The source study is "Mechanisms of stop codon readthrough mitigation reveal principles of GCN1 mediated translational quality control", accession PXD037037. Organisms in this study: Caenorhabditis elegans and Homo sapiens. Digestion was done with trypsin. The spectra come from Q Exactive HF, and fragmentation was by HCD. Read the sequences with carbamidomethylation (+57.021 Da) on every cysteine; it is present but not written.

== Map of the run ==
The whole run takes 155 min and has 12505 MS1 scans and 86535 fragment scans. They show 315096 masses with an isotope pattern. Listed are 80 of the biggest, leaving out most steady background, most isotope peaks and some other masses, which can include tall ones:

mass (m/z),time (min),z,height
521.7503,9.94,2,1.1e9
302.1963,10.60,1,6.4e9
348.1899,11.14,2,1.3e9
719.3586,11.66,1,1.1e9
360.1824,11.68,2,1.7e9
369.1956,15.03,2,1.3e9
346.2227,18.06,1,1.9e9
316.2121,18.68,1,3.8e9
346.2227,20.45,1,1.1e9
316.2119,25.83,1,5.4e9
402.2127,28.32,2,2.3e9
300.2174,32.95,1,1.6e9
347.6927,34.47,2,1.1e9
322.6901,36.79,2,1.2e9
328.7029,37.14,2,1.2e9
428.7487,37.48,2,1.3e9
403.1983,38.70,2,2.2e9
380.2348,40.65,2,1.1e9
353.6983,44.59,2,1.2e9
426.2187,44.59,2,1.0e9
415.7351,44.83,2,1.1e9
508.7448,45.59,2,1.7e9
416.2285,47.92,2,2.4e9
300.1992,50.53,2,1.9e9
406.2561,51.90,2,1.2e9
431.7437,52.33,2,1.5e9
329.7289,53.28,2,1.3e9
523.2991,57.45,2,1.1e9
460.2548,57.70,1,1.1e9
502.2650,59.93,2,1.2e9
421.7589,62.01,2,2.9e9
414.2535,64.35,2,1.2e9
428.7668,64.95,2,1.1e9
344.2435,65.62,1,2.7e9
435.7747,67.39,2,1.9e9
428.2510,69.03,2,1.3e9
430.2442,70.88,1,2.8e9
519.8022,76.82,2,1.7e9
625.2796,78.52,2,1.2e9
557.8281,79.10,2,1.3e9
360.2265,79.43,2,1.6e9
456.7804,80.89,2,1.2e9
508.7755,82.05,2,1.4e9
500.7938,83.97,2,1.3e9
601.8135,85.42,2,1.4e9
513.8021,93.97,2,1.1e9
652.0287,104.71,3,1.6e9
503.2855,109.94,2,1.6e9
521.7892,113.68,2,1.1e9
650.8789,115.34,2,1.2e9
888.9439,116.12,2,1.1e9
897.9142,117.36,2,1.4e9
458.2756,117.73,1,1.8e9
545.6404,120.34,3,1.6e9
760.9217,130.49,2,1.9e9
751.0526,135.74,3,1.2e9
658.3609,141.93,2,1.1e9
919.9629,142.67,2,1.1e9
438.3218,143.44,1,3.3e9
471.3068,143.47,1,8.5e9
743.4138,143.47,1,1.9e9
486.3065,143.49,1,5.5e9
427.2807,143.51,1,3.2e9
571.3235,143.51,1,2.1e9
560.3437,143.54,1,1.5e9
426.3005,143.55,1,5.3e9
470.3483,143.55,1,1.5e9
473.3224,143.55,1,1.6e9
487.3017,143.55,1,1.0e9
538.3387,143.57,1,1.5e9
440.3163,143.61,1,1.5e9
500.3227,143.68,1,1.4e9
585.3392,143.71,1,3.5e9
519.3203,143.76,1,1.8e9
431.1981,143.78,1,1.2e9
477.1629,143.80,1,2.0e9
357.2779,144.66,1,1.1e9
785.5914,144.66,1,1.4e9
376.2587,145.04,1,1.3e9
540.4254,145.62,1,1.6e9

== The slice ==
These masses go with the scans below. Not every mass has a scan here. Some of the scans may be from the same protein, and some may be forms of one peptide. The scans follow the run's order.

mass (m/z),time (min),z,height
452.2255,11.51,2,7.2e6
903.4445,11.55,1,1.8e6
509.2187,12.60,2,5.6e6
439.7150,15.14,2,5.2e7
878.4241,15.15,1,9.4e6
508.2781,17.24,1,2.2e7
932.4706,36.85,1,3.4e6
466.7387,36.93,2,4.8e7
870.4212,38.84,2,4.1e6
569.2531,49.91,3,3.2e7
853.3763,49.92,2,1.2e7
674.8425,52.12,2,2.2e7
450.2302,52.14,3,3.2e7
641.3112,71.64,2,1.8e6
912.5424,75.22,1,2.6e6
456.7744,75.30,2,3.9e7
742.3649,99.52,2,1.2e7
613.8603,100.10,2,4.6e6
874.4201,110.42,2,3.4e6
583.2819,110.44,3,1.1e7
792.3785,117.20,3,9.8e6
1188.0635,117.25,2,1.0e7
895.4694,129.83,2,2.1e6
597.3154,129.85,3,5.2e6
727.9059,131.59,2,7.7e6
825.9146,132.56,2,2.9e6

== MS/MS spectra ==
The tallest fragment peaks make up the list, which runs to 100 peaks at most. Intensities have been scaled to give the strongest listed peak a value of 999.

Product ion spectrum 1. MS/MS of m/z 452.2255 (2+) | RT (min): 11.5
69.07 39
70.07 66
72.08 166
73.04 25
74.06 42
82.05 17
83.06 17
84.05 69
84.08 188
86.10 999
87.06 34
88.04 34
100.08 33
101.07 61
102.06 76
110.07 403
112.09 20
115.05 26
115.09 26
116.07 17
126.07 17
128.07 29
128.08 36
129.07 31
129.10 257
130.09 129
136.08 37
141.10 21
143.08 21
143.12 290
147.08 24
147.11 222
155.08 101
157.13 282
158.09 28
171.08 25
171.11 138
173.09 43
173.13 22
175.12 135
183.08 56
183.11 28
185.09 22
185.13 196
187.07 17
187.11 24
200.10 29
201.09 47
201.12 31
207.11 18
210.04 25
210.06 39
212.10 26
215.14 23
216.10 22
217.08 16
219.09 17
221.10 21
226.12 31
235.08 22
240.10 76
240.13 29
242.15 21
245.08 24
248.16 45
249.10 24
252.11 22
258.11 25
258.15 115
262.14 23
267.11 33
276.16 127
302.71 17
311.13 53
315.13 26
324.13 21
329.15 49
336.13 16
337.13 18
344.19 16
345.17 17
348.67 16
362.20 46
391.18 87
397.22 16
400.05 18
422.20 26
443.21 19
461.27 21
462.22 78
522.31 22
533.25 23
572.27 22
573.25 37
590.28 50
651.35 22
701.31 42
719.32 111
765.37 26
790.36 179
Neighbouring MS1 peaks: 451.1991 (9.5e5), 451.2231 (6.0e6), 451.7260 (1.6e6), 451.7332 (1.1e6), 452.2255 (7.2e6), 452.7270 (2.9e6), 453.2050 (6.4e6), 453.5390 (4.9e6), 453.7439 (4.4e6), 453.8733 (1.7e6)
Peaks accounted for:
86.10,imm L/I
157.13,a2
129.10,y1-H2O
147.11,y1
185.13,b2
84.08,imm K-NH3
790.36,y7
130.09,y1-NH3
276.16,y2
258.15,y2-H2O
719.32,y6
391.18,y3
462.22,y4
240.10,int EQ-H2O
102.06,imm E
84.05,imm E-H2O
101.07,imm Q
183.08,int AE-H2O
311.13,int AEQ-H2O
590.28,y5
329.15,int AEQ
201.09,int AE
173.09,int AE-CO
701.31,y6-H2O
573.25,y5-NH3
88.04,imm D
200.10,int QA
315.13,int QAD
258.11,int EQ
245.08,int DE
572.27,y5-H2O
217.08,int DE-CO
Candidate sequences:
#1 IAEQADEK (very high, 98%)

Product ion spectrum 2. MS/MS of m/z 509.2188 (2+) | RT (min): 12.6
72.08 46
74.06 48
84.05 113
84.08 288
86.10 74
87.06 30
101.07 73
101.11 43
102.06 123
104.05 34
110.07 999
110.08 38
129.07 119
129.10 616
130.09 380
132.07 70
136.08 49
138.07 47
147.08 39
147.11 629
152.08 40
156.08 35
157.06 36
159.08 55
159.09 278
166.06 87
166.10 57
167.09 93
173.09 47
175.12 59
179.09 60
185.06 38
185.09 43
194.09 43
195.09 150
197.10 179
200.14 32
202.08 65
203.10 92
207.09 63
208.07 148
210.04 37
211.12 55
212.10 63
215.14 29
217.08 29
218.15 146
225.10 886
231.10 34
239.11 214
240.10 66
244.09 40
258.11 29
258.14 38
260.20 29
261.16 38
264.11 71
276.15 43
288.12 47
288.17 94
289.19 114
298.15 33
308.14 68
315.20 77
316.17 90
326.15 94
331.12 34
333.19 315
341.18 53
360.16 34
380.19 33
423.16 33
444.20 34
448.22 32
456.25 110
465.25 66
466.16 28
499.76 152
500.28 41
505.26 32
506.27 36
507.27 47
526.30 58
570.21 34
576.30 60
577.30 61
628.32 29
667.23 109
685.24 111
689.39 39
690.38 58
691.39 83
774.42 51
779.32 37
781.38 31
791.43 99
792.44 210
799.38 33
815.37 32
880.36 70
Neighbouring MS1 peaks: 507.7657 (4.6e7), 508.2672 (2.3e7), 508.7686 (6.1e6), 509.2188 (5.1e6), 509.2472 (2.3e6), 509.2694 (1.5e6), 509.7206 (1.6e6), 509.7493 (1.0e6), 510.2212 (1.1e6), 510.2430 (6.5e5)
Peaks accounted for:
110.07,imm H
147.11,y1
129.10,y1-H2O
130.09,y1-NH3
333.19,y2
84.08,imm K-NH3
159.09,imm W
239.11,b2
102.06,imm E
84.05,imm E-H2O
685.24,b6
667.23,b6-H2O
326.15,b3
316.17,y2-NH3
880.36,y7
308.14,b3-H2O
211.12,a2
74.06,imm T
101.11,imm K
779.32,y6
570.21,b5
423.16,b4-H2O
448.22,y3
Candidate sequences:
#1 HTSDEDWK (very high, 99%)

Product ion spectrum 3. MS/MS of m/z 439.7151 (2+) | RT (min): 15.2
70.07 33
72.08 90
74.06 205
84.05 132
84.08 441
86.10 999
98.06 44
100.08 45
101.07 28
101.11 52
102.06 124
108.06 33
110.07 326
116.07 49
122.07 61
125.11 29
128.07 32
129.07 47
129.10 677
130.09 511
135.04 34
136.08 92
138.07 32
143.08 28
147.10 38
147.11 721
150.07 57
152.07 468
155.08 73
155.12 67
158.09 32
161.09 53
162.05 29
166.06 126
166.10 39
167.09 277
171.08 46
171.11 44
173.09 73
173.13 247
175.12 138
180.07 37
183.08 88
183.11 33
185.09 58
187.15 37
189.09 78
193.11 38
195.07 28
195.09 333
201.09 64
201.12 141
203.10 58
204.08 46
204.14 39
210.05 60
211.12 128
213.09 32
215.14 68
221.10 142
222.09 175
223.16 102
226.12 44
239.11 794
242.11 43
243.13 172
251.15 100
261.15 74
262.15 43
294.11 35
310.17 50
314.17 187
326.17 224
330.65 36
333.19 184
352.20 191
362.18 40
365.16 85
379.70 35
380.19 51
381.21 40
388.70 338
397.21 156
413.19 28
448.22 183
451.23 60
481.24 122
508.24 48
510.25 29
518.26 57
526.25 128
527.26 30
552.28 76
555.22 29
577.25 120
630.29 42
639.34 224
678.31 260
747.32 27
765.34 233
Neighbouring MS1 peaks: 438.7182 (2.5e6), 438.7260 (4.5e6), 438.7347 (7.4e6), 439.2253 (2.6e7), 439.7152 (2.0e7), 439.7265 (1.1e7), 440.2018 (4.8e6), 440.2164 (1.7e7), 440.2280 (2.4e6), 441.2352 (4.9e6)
Peaks accounted for:
86.10,imm L/I
678.31,y6
173.13,a2
765.34,y7
74.06,imm T
333.19,y3
448.22,y4
201.12,b2
175.12,y1
84.05,imm E-H2O
102.06,imm E
577.25,y5
262.15,y2
330.65,y6-H2O^2
183.11,b2-H2O
158.09,y1-NH3
Candidate sequences:
#1 LSTEDASR (very high, 99%)

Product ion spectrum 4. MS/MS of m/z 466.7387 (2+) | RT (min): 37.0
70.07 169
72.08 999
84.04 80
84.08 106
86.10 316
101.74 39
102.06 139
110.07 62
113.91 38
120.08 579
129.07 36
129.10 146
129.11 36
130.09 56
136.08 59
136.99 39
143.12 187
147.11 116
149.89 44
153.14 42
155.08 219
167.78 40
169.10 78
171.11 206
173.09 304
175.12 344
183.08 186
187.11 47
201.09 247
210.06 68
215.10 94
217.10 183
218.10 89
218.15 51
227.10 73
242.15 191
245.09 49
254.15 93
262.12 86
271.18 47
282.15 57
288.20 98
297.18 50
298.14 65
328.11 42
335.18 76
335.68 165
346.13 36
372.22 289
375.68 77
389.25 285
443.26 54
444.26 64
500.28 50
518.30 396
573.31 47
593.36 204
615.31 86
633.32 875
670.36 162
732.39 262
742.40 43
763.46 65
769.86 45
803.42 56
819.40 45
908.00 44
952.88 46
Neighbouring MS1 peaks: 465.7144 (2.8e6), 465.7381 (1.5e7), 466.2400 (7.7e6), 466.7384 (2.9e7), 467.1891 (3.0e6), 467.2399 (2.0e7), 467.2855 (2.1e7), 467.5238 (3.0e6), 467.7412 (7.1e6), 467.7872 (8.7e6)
Peaks accounted for:
72.08,imm V
633.32,y5
518.30,y4
175.12,y1
86.10,imm L/I
173.09,a2
372.22,y3-NH3
389.25,y3
732.39,y6
201.09,b2
171.11,int AV
143.12,int AV-CO
183.08,b2-H2O
102.06,a1
288.20,y2
215.10,int VD
615.31,y5-H2O
84.04,imm E-H2O
282.15,b3-H2O
803.42,y7
500.28,y4-H2O
271.18,y2-NH3
187.11,int VD-CO
328.11,int DET-H2O
346.13,int DET
Candidate sequences:
#1 EAVDETLR (very high, 99%)

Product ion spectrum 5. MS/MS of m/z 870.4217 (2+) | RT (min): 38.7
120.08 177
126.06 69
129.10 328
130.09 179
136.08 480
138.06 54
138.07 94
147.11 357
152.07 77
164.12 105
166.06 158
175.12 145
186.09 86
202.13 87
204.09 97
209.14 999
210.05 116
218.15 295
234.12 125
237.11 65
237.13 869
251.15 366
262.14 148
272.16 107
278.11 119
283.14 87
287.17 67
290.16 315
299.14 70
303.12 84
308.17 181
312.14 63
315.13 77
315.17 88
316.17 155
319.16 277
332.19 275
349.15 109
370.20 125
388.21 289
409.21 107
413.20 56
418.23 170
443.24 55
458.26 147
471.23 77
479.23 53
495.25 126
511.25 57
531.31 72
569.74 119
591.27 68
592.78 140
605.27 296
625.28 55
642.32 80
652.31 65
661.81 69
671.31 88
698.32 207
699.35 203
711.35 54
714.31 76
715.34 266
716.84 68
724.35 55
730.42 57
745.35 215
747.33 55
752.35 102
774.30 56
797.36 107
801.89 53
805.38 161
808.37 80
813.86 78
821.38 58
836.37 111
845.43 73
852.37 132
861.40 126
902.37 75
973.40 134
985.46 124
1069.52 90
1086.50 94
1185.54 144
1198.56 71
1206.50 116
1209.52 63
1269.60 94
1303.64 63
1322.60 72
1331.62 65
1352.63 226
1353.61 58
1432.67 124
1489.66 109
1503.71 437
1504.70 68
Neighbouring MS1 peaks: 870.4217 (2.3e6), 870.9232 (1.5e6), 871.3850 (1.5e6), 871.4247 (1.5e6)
Peaks accounted for:
209.14,a2
237.13,b2
136.08,imm Y
1503.71,y14
147.11,y1
129.10,y1-H2O
290.16,b3-H2O
605.27,b11^2
319.16,y3
308.17,b3
130.09,y1-NH3
418.23,y4
262.14,y2
861.40,parent-H2O^2
1432.67,y13
569.74,b10^2
797.36,b15^2
752.35,y14^2
1269.60,y12
1069.52,y10
671.31,b6
315.13,int DQA
471.23,b4
845.43,y8
1322.60,b12
531.31,y5
1198.56,y11
661.81,b12^2
716.84,y13^2
591.27,y11-NH3^2
1209.52,b11
730.42,y7
443.24,a4
711.35,b13^2
801.89,y15^2
Candidate sequences:
#1 HVAYAESHDQALVGDK (very high, 99%)

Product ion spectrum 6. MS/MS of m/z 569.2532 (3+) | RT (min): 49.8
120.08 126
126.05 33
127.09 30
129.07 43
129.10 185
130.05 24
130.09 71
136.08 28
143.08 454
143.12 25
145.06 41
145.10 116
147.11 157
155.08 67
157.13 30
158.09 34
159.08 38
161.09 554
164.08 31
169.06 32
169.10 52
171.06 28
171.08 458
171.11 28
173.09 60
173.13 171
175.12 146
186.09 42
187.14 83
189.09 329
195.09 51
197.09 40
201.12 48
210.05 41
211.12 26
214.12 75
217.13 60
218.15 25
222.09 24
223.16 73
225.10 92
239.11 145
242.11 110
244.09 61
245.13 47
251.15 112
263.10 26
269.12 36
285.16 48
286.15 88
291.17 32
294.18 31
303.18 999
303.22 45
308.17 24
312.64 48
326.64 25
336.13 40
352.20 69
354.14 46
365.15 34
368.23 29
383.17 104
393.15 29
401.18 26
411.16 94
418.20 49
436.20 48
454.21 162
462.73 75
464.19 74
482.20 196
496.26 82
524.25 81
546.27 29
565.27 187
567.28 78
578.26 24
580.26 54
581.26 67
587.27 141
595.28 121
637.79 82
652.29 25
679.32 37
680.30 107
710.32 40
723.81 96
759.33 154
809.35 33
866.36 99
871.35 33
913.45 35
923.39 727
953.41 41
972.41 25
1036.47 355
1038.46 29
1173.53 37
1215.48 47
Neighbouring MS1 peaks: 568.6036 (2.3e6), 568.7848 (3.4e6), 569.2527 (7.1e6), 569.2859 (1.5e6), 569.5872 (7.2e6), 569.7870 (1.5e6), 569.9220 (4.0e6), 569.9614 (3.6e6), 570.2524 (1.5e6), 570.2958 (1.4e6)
Peaks accounted for:
303.18,y2
923.39,y8
161.09,a2
171.08,b2-H2O
1036.47,y9
189.09,b2
565.27,y4
759.33,y14^2
175.12,y1
239.11,int TH
587.27,y10^2
120.08,imm F
145.10,int TA-CO
251.15,int HL
242.11,b3-H2O
680.30,y5
866.36,y7
723.81,y13^2
411.16,int GDTH
286.15,y2-NH3
637.79,y11^2
223.16,int HL-CO
352.20,int THL
155.08,int TA-H2O
244.09,int DQ
173.09,int TA
418.20,y3
285.16,y2-H2O
354.14,int DTH
129.07,int AG
336.13,int DTH-H2O
1173.53,y10
158.09,y1-NH3
809.35,y6
171.11,int LG
263.10,int DF
401.18,y3-NH3
211.12,int TH-CO
326.64,b7-H2O^2
143.12,int LG-CO
308.17,int HLG
Candidate sequences:
#1 STAGDTHLGGEDFDQR (very high, 99%)

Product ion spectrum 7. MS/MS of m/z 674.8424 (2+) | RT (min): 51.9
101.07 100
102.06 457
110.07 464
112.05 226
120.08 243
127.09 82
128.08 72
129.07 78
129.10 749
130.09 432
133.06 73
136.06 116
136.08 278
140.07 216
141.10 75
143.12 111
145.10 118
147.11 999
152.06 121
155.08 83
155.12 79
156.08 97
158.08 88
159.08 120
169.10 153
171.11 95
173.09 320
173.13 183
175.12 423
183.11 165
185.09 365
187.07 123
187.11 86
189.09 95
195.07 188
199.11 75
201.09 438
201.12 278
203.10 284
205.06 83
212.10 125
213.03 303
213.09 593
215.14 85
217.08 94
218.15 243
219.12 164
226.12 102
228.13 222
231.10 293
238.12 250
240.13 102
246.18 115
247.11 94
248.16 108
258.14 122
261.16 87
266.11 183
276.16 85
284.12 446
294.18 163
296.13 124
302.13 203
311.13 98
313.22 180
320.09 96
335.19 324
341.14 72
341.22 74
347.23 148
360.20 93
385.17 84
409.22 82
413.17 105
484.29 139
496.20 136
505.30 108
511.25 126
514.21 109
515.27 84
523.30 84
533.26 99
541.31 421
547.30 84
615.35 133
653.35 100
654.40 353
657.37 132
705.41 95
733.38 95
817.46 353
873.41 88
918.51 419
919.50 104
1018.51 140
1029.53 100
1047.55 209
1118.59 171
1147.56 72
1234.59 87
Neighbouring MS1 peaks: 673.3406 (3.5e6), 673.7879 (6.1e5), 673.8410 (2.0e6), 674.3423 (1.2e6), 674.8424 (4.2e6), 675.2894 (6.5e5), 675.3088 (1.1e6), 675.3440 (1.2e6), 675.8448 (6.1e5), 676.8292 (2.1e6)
Peaks accounted for:
147.11,y1
129.10,y1-H2O
213.09,b2-H2O
110.07,imm H
102.06,a1
284.12,b3-H2O
130.09,y1-NH3
541.31,y5
918.51,y8
817.46,y7
654.40,y6
231.10,b2
203.10,a2
136.08,imm Y
1047.55,y9
302.13,b3
1118.59,y10
347.23,y3
484.29,y4
246.18,y2
514.21,b5-H2O
413.17,b4-H2O
1029.53,y9-H2O
515.27,y9-H2O^2
523.30,y5-H2O
409.22,int LGHT
Candidate sequences:
#1 ETAETYLGHTVK (very high, 99%)

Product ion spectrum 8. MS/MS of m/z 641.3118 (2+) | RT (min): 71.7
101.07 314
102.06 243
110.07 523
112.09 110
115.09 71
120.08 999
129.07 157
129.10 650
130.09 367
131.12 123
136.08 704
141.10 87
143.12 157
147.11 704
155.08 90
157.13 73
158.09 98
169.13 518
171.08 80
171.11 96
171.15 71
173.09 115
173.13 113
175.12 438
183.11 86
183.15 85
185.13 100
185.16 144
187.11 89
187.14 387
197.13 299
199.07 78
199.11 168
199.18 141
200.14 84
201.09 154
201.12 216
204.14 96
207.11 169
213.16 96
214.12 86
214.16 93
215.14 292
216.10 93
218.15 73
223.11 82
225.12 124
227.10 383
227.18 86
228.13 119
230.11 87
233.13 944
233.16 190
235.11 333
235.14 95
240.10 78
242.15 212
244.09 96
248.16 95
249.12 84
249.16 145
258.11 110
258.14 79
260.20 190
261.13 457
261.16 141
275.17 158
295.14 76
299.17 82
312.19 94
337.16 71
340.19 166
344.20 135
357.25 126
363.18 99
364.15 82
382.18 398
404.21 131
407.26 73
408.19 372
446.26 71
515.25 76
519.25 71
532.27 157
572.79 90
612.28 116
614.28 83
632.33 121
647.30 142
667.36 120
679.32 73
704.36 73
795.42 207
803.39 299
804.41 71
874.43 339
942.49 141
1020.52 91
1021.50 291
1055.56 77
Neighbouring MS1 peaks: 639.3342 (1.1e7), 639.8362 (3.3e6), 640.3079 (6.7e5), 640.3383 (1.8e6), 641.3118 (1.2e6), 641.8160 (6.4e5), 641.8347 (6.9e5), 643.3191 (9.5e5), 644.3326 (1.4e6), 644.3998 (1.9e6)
Peaks accounted for:
120.08,imm F
233.13,a2
147.11,y1
129.10,y1-H2O
261.13,b2
408.19,b3
130.09,y1-NH3
874.43,y9
101.07,imm Q
197.13,b2-CH4SO
803.39,y8
1021.50,y10
102.06,imm E
201.12,y2-NH3
275.17,y3
532.27,y5
647.30,y6
344.20,b3-CH4SO
404.21,y4
228.13,int AGV
258.11,int EGA
200.14,y2-H2O
258.14,y3-NH3
240.10,int EGA-H2O
515.25,y5-NH3
218.15,y2
Candidate sequences:
#1 M(ox)LFAGVDQEGAK (very high, 99%)

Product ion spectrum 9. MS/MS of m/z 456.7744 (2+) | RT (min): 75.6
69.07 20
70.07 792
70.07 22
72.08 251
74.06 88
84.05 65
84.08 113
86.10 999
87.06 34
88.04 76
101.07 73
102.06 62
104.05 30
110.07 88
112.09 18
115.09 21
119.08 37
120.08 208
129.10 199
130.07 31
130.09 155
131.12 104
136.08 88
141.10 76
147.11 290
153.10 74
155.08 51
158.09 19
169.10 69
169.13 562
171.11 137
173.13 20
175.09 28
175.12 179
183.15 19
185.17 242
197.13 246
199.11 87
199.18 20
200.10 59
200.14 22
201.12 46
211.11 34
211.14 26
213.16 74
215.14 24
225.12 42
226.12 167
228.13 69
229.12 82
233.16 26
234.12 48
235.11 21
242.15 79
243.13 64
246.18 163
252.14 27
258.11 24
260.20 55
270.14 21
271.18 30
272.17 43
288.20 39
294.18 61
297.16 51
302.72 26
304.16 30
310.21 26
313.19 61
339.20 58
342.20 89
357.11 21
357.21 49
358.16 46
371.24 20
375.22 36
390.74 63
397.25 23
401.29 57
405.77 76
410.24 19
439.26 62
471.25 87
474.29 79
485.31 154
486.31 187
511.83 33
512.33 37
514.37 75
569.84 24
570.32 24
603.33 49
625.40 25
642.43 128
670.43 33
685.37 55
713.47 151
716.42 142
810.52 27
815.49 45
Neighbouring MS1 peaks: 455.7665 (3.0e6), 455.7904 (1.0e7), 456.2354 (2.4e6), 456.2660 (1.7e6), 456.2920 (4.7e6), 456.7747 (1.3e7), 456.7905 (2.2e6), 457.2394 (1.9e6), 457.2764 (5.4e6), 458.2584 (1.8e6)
Peaks accounted for:
86.10,imm L/I
70.07,imm P
169.13,a2
147.11,y1
72.08,imm V
197.13,b2
185.17,int VI-CO
129.10,y1-H2O
246.18,y2
130.09,y1-NH3
716.42,y6
84.08,imm K-NH3
342.20,int VIE
471.25,int IEVE
229.12,int EV
474.29,y4
213.16,int VI
84.05,imm E-H2O
102.06,imm E
439.26,b4
357.21,y3-H2O
603.33,y5
201.12,int EV-CO
358.16,int EVE
815.49,y7
375.22,y3
211.11,int EV-H2O
310.21,b3
Candidate sequences:
#1 PVIEVEVK (very high, 99%)

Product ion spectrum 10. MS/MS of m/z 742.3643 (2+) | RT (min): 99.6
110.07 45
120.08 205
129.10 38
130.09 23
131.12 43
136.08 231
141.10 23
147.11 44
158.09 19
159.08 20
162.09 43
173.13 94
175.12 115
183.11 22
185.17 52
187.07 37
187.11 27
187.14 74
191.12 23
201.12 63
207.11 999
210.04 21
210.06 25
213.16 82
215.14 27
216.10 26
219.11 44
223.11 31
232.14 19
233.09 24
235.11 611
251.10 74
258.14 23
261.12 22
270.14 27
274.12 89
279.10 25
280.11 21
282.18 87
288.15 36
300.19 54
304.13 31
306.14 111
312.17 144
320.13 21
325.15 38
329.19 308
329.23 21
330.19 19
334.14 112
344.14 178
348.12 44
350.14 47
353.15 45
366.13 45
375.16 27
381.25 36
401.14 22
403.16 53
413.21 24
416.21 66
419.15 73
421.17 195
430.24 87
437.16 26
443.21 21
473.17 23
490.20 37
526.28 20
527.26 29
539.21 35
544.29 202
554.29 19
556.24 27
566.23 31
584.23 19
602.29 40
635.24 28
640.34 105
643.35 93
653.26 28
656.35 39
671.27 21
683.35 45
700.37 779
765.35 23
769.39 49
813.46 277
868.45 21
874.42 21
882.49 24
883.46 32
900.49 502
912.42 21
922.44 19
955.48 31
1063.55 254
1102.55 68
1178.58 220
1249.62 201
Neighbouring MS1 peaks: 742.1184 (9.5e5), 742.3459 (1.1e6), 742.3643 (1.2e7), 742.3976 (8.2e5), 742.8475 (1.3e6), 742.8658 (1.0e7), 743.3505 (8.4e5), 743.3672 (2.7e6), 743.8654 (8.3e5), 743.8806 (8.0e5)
Peaks accounted for:
207.11,a2
700.37,y7
235.11,b2
900.49,y9
329.19,y3
813.46,y8
1063.55,y10
136.08,imm Y
1178.58,y11
120.08,imm F
544.29,y5
1249.62,y12
421.17,b4
312.17,y3-NH3
175.12,y1
334.14,int FAD
306.14,b3
173.13,int SI-CO
643.35,y6
430.24,y4
251.10,int YS
201.12,int SI
403.16,b4-H2O
350.14,int ADY
683.35,y7-NH3
366.13,int DYS
219.11,int FA
348.12,int DYS-H2O
187.07,int AD
883.46,y9-NH3
566.23,b5-H2O
223.11,int YS-CO
527.26,y5-NH3
653.26,b6-H2O
556.24,a5
216.10,int NT
437.16,int ADYS
279.10,int DY
413.21,y4-NH3
882.49,y9-H2O
233.09,int YS-H2O
191.12,int FA-CO
258.14,int SIG
183.11,int SI-H2O
671.27,b6
159.08,int AD-CO
526.28,y5-H2O
922.44,b9-H2O
158.09,y1-NH3
584.23,b5
232.14,y2
Candidate sequences:
#1 SFADYSIGVNTPGR (very high, 99%)

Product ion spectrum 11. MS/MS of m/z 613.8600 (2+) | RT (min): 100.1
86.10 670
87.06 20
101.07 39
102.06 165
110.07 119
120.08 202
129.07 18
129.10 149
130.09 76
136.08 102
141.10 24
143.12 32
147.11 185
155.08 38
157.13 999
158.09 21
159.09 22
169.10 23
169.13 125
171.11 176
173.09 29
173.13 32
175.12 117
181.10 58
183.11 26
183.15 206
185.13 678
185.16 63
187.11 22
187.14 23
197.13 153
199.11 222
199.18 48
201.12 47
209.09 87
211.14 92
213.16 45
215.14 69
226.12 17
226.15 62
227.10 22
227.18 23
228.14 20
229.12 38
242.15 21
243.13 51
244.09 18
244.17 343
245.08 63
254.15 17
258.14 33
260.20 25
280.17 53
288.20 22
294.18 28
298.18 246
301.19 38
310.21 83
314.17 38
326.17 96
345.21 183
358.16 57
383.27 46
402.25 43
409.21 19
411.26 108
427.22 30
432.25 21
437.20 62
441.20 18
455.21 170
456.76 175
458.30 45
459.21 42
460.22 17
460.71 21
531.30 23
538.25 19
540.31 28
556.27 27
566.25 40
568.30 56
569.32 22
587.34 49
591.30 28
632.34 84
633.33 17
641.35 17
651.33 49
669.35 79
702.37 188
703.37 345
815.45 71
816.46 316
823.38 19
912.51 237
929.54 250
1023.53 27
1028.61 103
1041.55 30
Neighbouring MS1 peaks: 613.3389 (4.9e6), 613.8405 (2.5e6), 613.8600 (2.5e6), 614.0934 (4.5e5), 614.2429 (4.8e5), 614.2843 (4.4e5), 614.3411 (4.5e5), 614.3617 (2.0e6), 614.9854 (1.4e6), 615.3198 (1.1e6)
Peaks accounted for:
86.10,imm L/I
703.37,y6
816.46,y7
929.54,y8
298.18,b3
199.11,b2
171.11,a2
102.06,imm E
175.12,y1
411.26,b4
1028.61,y9
632.34,y5
310.21,int PVL
181.10,b2-H2O
280.17,b3-H2O
383.27,a4
402.25,y3
288.20,y2
158.09,y1-NH3
87.06,imm N
Candidate sequences:
#1 TPVLIATENLR (very high, 99%)
Apparently also in the isolation window: ALEPIDEITPK (2+), giving y1 147.11, b2 185.13, y2 244.17, b3 314.17, y3 345.21, y4 458.30, y5 587.34, y6 702.37, y7 815.45, y8 912.51, y9 1041.55

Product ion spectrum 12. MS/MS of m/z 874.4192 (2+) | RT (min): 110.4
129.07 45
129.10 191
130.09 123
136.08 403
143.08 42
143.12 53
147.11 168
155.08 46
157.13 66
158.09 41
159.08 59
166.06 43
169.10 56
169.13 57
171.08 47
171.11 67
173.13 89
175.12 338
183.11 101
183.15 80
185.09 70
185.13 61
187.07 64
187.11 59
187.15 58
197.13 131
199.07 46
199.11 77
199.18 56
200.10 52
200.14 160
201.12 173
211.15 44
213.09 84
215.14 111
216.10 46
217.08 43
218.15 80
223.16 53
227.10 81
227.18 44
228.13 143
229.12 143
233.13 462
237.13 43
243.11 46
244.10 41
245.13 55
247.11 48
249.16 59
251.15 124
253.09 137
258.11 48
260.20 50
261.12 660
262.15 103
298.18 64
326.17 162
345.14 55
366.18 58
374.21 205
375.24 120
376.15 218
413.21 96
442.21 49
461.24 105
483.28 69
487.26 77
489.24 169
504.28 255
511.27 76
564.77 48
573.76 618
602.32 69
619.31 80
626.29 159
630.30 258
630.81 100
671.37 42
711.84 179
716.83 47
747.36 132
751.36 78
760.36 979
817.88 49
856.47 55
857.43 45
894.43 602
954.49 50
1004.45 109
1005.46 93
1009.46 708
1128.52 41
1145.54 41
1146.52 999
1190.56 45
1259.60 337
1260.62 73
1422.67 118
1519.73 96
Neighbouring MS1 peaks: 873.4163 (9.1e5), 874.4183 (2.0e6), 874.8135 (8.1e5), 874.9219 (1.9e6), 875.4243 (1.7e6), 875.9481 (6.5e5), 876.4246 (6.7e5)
Peaks accounted for:
1146.52,y9
760.36,y12^2
1009.46,y8
261.12,int PY
573.76,y9^2
894.43,y7
233.13,int PY-CO
136.08,imm Y
175.12,y1
1259.60,y10
630.30,y10^2
504.28,y4
376.15,int DPY
374.21,int PYL
711.84,y11^2
201.12,a2
489.24,b4
326.17,b3
626.29,int PYLHD
229.12,b2
253.09,int HD
747.36,y6
251.15,int LH
375.24,y3
1422.67,y11
461.24,a4
262.15,y2
1519.73,y12
213.09,int DP
619.31,y5
751.36,y12-H2O^2
487.26,y4-NH3
511.27,int PYLH
185.09,int DP-CO
602.32,b5
298.18,a3
366.18,int LHD
245.13,y2-NH3
223.16,int LH-CO
817.88,y13^2
564.77,y9-H2O^2
216.10,int QD-CO
1128.52,y9-H2O
158.09,y1-NH3
244.10,int QD
Candidate sequences:
#1 IDPYLHDFQDEISR (very high, 99%)

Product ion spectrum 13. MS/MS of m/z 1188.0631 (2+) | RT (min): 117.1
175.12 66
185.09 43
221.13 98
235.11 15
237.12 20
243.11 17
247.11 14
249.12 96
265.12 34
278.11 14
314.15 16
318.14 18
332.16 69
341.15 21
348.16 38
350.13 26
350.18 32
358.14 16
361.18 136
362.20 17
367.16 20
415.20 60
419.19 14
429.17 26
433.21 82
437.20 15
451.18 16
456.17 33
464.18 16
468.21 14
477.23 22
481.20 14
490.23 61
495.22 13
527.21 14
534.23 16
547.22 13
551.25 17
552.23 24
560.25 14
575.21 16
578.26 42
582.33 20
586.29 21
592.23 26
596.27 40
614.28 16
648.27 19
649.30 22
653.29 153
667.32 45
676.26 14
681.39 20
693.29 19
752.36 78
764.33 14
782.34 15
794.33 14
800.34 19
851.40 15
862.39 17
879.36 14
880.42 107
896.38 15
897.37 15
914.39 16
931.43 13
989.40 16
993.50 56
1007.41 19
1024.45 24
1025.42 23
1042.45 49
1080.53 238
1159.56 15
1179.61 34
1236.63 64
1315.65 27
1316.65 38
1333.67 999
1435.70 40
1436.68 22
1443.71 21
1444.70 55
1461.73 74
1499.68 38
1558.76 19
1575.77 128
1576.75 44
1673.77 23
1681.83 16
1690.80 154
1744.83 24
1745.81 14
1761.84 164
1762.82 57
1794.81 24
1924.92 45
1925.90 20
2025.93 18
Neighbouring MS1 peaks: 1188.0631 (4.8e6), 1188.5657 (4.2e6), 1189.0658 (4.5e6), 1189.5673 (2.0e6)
Peaks accounted for:
1333.67,y12
1080.53,y9
1761.84,y16
1690.80,y15
653.29,y5
361.18,y3
1575.77,y14
880.42,y7
221.13,a2
249.12,b2
433.21,b4-H2O
752.36,y6
1461.73,y13
332.16,b3-H2O
175.12,y1
1236.63,y11
490.23,y4
993.50,y8
1444.70,y13-NH3
1042.45,b9
667.32,b6-H2O
1924.92,y17
596.27,b5-H2O
1316.65,y12-NH3
265.12,int TY
1179.61,y10
350.18,b3
429.17,int ADNQ
1744.83,y16-NH3
1024.45,b9-H2O
1673.77,y15-NH3
1025.42,b9-NH3
1443.71,y13-H2O
586.29,a5
237.12,int TY-CO
1558.76,y14-NH3
800.34,b7
2025.93,y18
243.11,int NQ
451.18,int TYAD
358.14,int DNQ
614.28,b5
464.18,int YADN
914.39,b8
437.20,int TTYA
897.37,b8-NH3
782.34,b7-H2O
896.38,b8-H2O
235.11,int YA
247.11,int TY-H2O
Candidate sequences:
#1 TFTTYADNQPGVSIQVYEGER (very high, 99%)

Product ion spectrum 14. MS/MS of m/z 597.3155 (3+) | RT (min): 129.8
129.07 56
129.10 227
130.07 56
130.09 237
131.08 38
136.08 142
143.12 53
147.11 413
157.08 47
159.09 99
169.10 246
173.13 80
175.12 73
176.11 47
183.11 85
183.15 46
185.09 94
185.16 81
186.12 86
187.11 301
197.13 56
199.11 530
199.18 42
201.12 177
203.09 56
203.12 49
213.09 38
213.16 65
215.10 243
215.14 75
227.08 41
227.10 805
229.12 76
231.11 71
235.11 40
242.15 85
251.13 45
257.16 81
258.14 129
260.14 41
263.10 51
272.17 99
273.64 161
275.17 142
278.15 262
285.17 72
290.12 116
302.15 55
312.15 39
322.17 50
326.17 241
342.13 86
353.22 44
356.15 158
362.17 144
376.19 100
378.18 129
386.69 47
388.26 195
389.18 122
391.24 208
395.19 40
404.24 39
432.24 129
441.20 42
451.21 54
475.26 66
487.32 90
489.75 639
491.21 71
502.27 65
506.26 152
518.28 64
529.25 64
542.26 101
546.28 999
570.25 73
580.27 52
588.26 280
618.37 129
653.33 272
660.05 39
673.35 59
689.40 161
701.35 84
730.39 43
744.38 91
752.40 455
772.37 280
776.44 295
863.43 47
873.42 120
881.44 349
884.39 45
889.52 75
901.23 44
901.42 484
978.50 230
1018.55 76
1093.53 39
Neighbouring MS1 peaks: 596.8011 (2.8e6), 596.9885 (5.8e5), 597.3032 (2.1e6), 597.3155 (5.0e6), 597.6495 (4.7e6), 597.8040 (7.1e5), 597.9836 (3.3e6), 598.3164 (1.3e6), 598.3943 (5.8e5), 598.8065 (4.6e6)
Peaks accounted for:
546.28,b4
901.42,b7
147.11,y1
776.44,y7
772.37,b6
130.09,y1-NH3
129.10,y1-H2O
388.26,y3
273.64,b4^2
689.40,y6
356.15,int PEE
275.17,y2
258.14,y2-NH3
378.18,b6-NH3^2
432.24,b3
618.37,y5
389.18,int SAMV
873.42,a7
290.12,int SAM
542.26,b9-H2O^2
744.38,y13-H2O^2
487.32,y4
257.16,y2-H2O
1018.55,y9
889.52,y8
285.17,b2
529.25,b4-NH3
518.28,a4
302.15,int AMV
451.21,b7^2
322.17,b5^2
386.69,b6^2
884.39,b7-NH3
404.24,a3
Candidate sequences:
#1 RQFNPEEISAMVLQK (very high, 99%)
Apparently also in the isolation window: VDPEVFDIMK (2+), giving b2 215.10, y2 278.15, b3 312.15, y3 391.24, b4 441.20, y4 506.26, y5 653.33, y6 752.40, y7 881.44, y8 978.50, y9 1093.53

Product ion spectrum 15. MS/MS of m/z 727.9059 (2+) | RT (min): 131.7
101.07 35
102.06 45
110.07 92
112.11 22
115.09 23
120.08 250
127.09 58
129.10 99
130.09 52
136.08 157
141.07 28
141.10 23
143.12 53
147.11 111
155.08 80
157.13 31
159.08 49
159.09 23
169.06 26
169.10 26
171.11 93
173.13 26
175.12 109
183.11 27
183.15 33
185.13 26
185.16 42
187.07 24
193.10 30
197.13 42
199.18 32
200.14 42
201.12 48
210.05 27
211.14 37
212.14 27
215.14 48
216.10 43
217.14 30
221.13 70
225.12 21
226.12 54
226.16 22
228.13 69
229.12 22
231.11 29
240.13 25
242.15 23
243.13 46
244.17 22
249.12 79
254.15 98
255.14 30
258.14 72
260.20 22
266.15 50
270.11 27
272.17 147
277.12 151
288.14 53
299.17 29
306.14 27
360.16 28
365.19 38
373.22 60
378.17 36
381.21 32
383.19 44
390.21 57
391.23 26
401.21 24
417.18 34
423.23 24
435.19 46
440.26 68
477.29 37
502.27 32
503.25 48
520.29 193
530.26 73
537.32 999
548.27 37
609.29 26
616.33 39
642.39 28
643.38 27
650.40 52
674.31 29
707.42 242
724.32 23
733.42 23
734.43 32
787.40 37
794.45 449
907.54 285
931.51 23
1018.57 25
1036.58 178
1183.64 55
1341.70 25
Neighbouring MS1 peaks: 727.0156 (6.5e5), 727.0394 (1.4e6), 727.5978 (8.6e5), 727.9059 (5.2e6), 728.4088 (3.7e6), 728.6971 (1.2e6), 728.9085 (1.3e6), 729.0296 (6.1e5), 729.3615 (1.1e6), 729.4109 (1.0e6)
Peaks accounted for:
537.32,y5
794.45,y8
907.54,y9
120.08,imm F
707.42,y7
520.29,y5-NH3
1036.58,y10
277.12,int FE
175.12,y1
254.15,b3-H2O
171.11,b2
249.12,int TF
530.26,b5-H2O
258.14,int LSG
221.13,int TF-CO
440.26,y4
390.21,int FEL
1183.64,b12
143.12,a2
288.14,int GTF-H2O
650.40,y6
266.15,int PPA
159.08,int GT
201.12,int LS
215.14,int EL-CO
243.13,int EL
435.19,int GTFE
102.06,imm E
548.27,b5
787.40,b8-H2O
211.14,int IP
378.17,int TFE
183.15,int IP-CO
255.14,y2-NH3
231.11,int TF-H2O
141.07,int GT-H2O
360.16,int TFE-H2O
306.14,int GTF
183.11,int LS-H2O
169.10,int PA
173.13,int LS-CO
1018.57,y10-H2O
240.13,int LSG-H2O
401.21,b4-H2O
141.10,int PA-CO
244.17,a3
225.12,int EL-H2O
Candidate sequences:
#1 LGTFELSGIPPAPR (very high, 99%)

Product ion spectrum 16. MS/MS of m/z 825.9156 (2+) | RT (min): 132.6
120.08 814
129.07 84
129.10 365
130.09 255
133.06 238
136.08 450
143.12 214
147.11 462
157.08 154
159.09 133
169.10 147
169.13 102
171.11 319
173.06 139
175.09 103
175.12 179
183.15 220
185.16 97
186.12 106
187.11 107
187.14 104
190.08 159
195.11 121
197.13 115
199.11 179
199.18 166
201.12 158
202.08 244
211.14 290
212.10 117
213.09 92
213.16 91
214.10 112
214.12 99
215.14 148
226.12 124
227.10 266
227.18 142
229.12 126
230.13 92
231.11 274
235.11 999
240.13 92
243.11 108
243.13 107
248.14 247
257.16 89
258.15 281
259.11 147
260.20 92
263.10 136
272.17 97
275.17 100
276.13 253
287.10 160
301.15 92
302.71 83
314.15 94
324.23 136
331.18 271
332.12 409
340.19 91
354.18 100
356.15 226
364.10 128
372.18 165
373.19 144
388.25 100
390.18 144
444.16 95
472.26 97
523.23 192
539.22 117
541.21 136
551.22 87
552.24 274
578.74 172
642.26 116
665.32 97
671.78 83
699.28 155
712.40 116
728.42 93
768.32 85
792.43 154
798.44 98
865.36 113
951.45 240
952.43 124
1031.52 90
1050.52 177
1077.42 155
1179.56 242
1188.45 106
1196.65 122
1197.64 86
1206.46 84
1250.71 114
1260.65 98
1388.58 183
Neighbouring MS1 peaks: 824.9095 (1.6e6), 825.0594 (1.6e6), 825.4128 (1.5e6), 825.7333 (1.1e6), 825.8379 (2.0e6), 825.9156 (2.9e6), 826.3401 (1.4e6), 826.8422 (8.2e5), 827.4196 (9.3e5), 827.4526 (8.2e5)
Peaks accounted for:
120.08,imm F
147.11,y1
129.10,y1-H2O
258.15,y2-NH3
130.09,y1-NH3
276.13,b2
248.14,a2
792.43,y7
259.11,b2-NH3
390.18,b3
1196.65,y11-CH4SO
388.25,y3
275.17,y2
1260.65,y11
257.16,y2-H2O
Candidate sequences:
#1 QFNPEEISAM(ox)VLQK isolated at M+1 (moderate, 70%)

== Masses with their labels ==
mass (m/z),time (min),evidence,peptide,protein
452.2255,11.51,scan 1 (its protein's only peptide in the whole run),IAEQADEK,Uncharacterized protein (O62323) (rests on one peptide)
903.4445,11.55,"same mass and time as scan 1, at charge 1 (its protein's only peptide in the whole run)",IAEQADEK,Uncharacterized protein (O62323) (rests on one peptide)
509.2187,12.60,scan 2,HTSDEDWK,"1,4-alpha-glucan branching enzyme (Q22137)"
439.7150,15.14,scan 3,LSTEDASR,Heat shock protein 70 (G5ECU5)
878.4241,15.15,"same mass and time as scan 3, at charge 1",LSTEDASR,Heat shock protein 70 (G5ECU5)
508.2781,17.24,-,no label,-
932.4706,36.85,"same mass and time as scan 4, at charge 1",EAVDETLR,Heat shock protein 70 (G5ECU5)
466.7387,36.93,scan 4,EAVDETLR,Heat shock protein 70 (G5ECU5)
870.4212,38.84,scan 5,HVAYAESHDQALVGDK,"1,4-alpha-glucan branching enzyme (Q22137)"
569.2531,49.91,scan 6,STAGDTHLGGEDFDQR,Heat shock protein 70 (G5ECU5)
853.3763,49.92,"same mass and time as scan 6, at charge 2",STAGDTHLGGEDFDQR,Heat shock protein 70 (G5ECU5)
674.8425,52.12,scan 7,ETAETYLGHTVK,Heat shock protein 70 (G5ECU5)
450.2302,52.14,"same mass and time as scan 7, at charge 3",ETAETYLGHTVK,Heat shock protein 70 (G5ECU5)
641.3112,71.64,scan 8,M(ox)LFAGVDQEGAK,pas-5
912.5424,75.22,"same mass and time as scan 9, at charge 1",PVIEVEVK,Heat shock protein 70 (G5ECU5)
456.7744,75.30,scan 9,PVIEVEVK,Heat shock protein 70 (G5ECU5)
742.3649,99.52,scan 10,SFADYSIGVNTPGR,"1,4-alpha-glucan branching enzyme (Q22137)"
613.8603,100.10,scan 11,TPVLIATENLR,1-phosphatidylinositol 4-kinase (Q9XW63)
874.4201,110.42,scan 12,IDPYLHDFQDEISR,"1,4-alpha-glucan branching enzyme (Q22137)"
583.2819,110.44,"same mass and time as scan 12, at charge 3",IDPYLHDFQDEISR,"1,4-alpha-glucan branching enzyme (Q22137)"
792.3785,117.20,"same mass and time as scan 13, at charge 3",TFTTYADNQPGVSIQVYEGER,Heat shock protein 70 (G5ECU5)
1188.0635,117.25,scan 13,TFTTYADNQPGVSIQVYEGER,Heat shock protein 70 (G5ECU5)
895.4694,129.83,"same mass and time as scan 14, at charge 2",RQFNPEEISAMVLQK,Heat shock protein 70 (G5ECU5)
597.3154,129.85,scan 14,RQFNPEEISAMVLQK,Heat shock protein 70 (G5ECU5)
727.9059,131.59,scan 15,LGTFELSGIPPAPR,Heat shock protein 70 (G5ECU5)
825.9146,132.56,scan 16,QFNPEEISAM(ox)VLQK isolated at M+1 (uncertain),"Heat shock protein 70 (G5ECU5), if the peptide is right"

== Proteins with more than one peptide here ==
- Scans 2, 5, 10 and 12: 4 peptides of 1,4-alpha-glucan branching enzyme (CELE_T04A8.7, Q22137). These scans cover residues 15-28, 430-437, 454-469 and 613-626 of its 681 residues.
- Scans 3, 4, 6, 7, 9, 13, 14 and 15: 8 peptides of Heat shock protein 70 (CELE_F44E5.4, G5ECU5). These scans cover residues 101-108, 112-126, 129-140, 222-237, 428-448, 457-470, 561-568 and 571-578 of its 645 residues. Scan 16 may belong here too.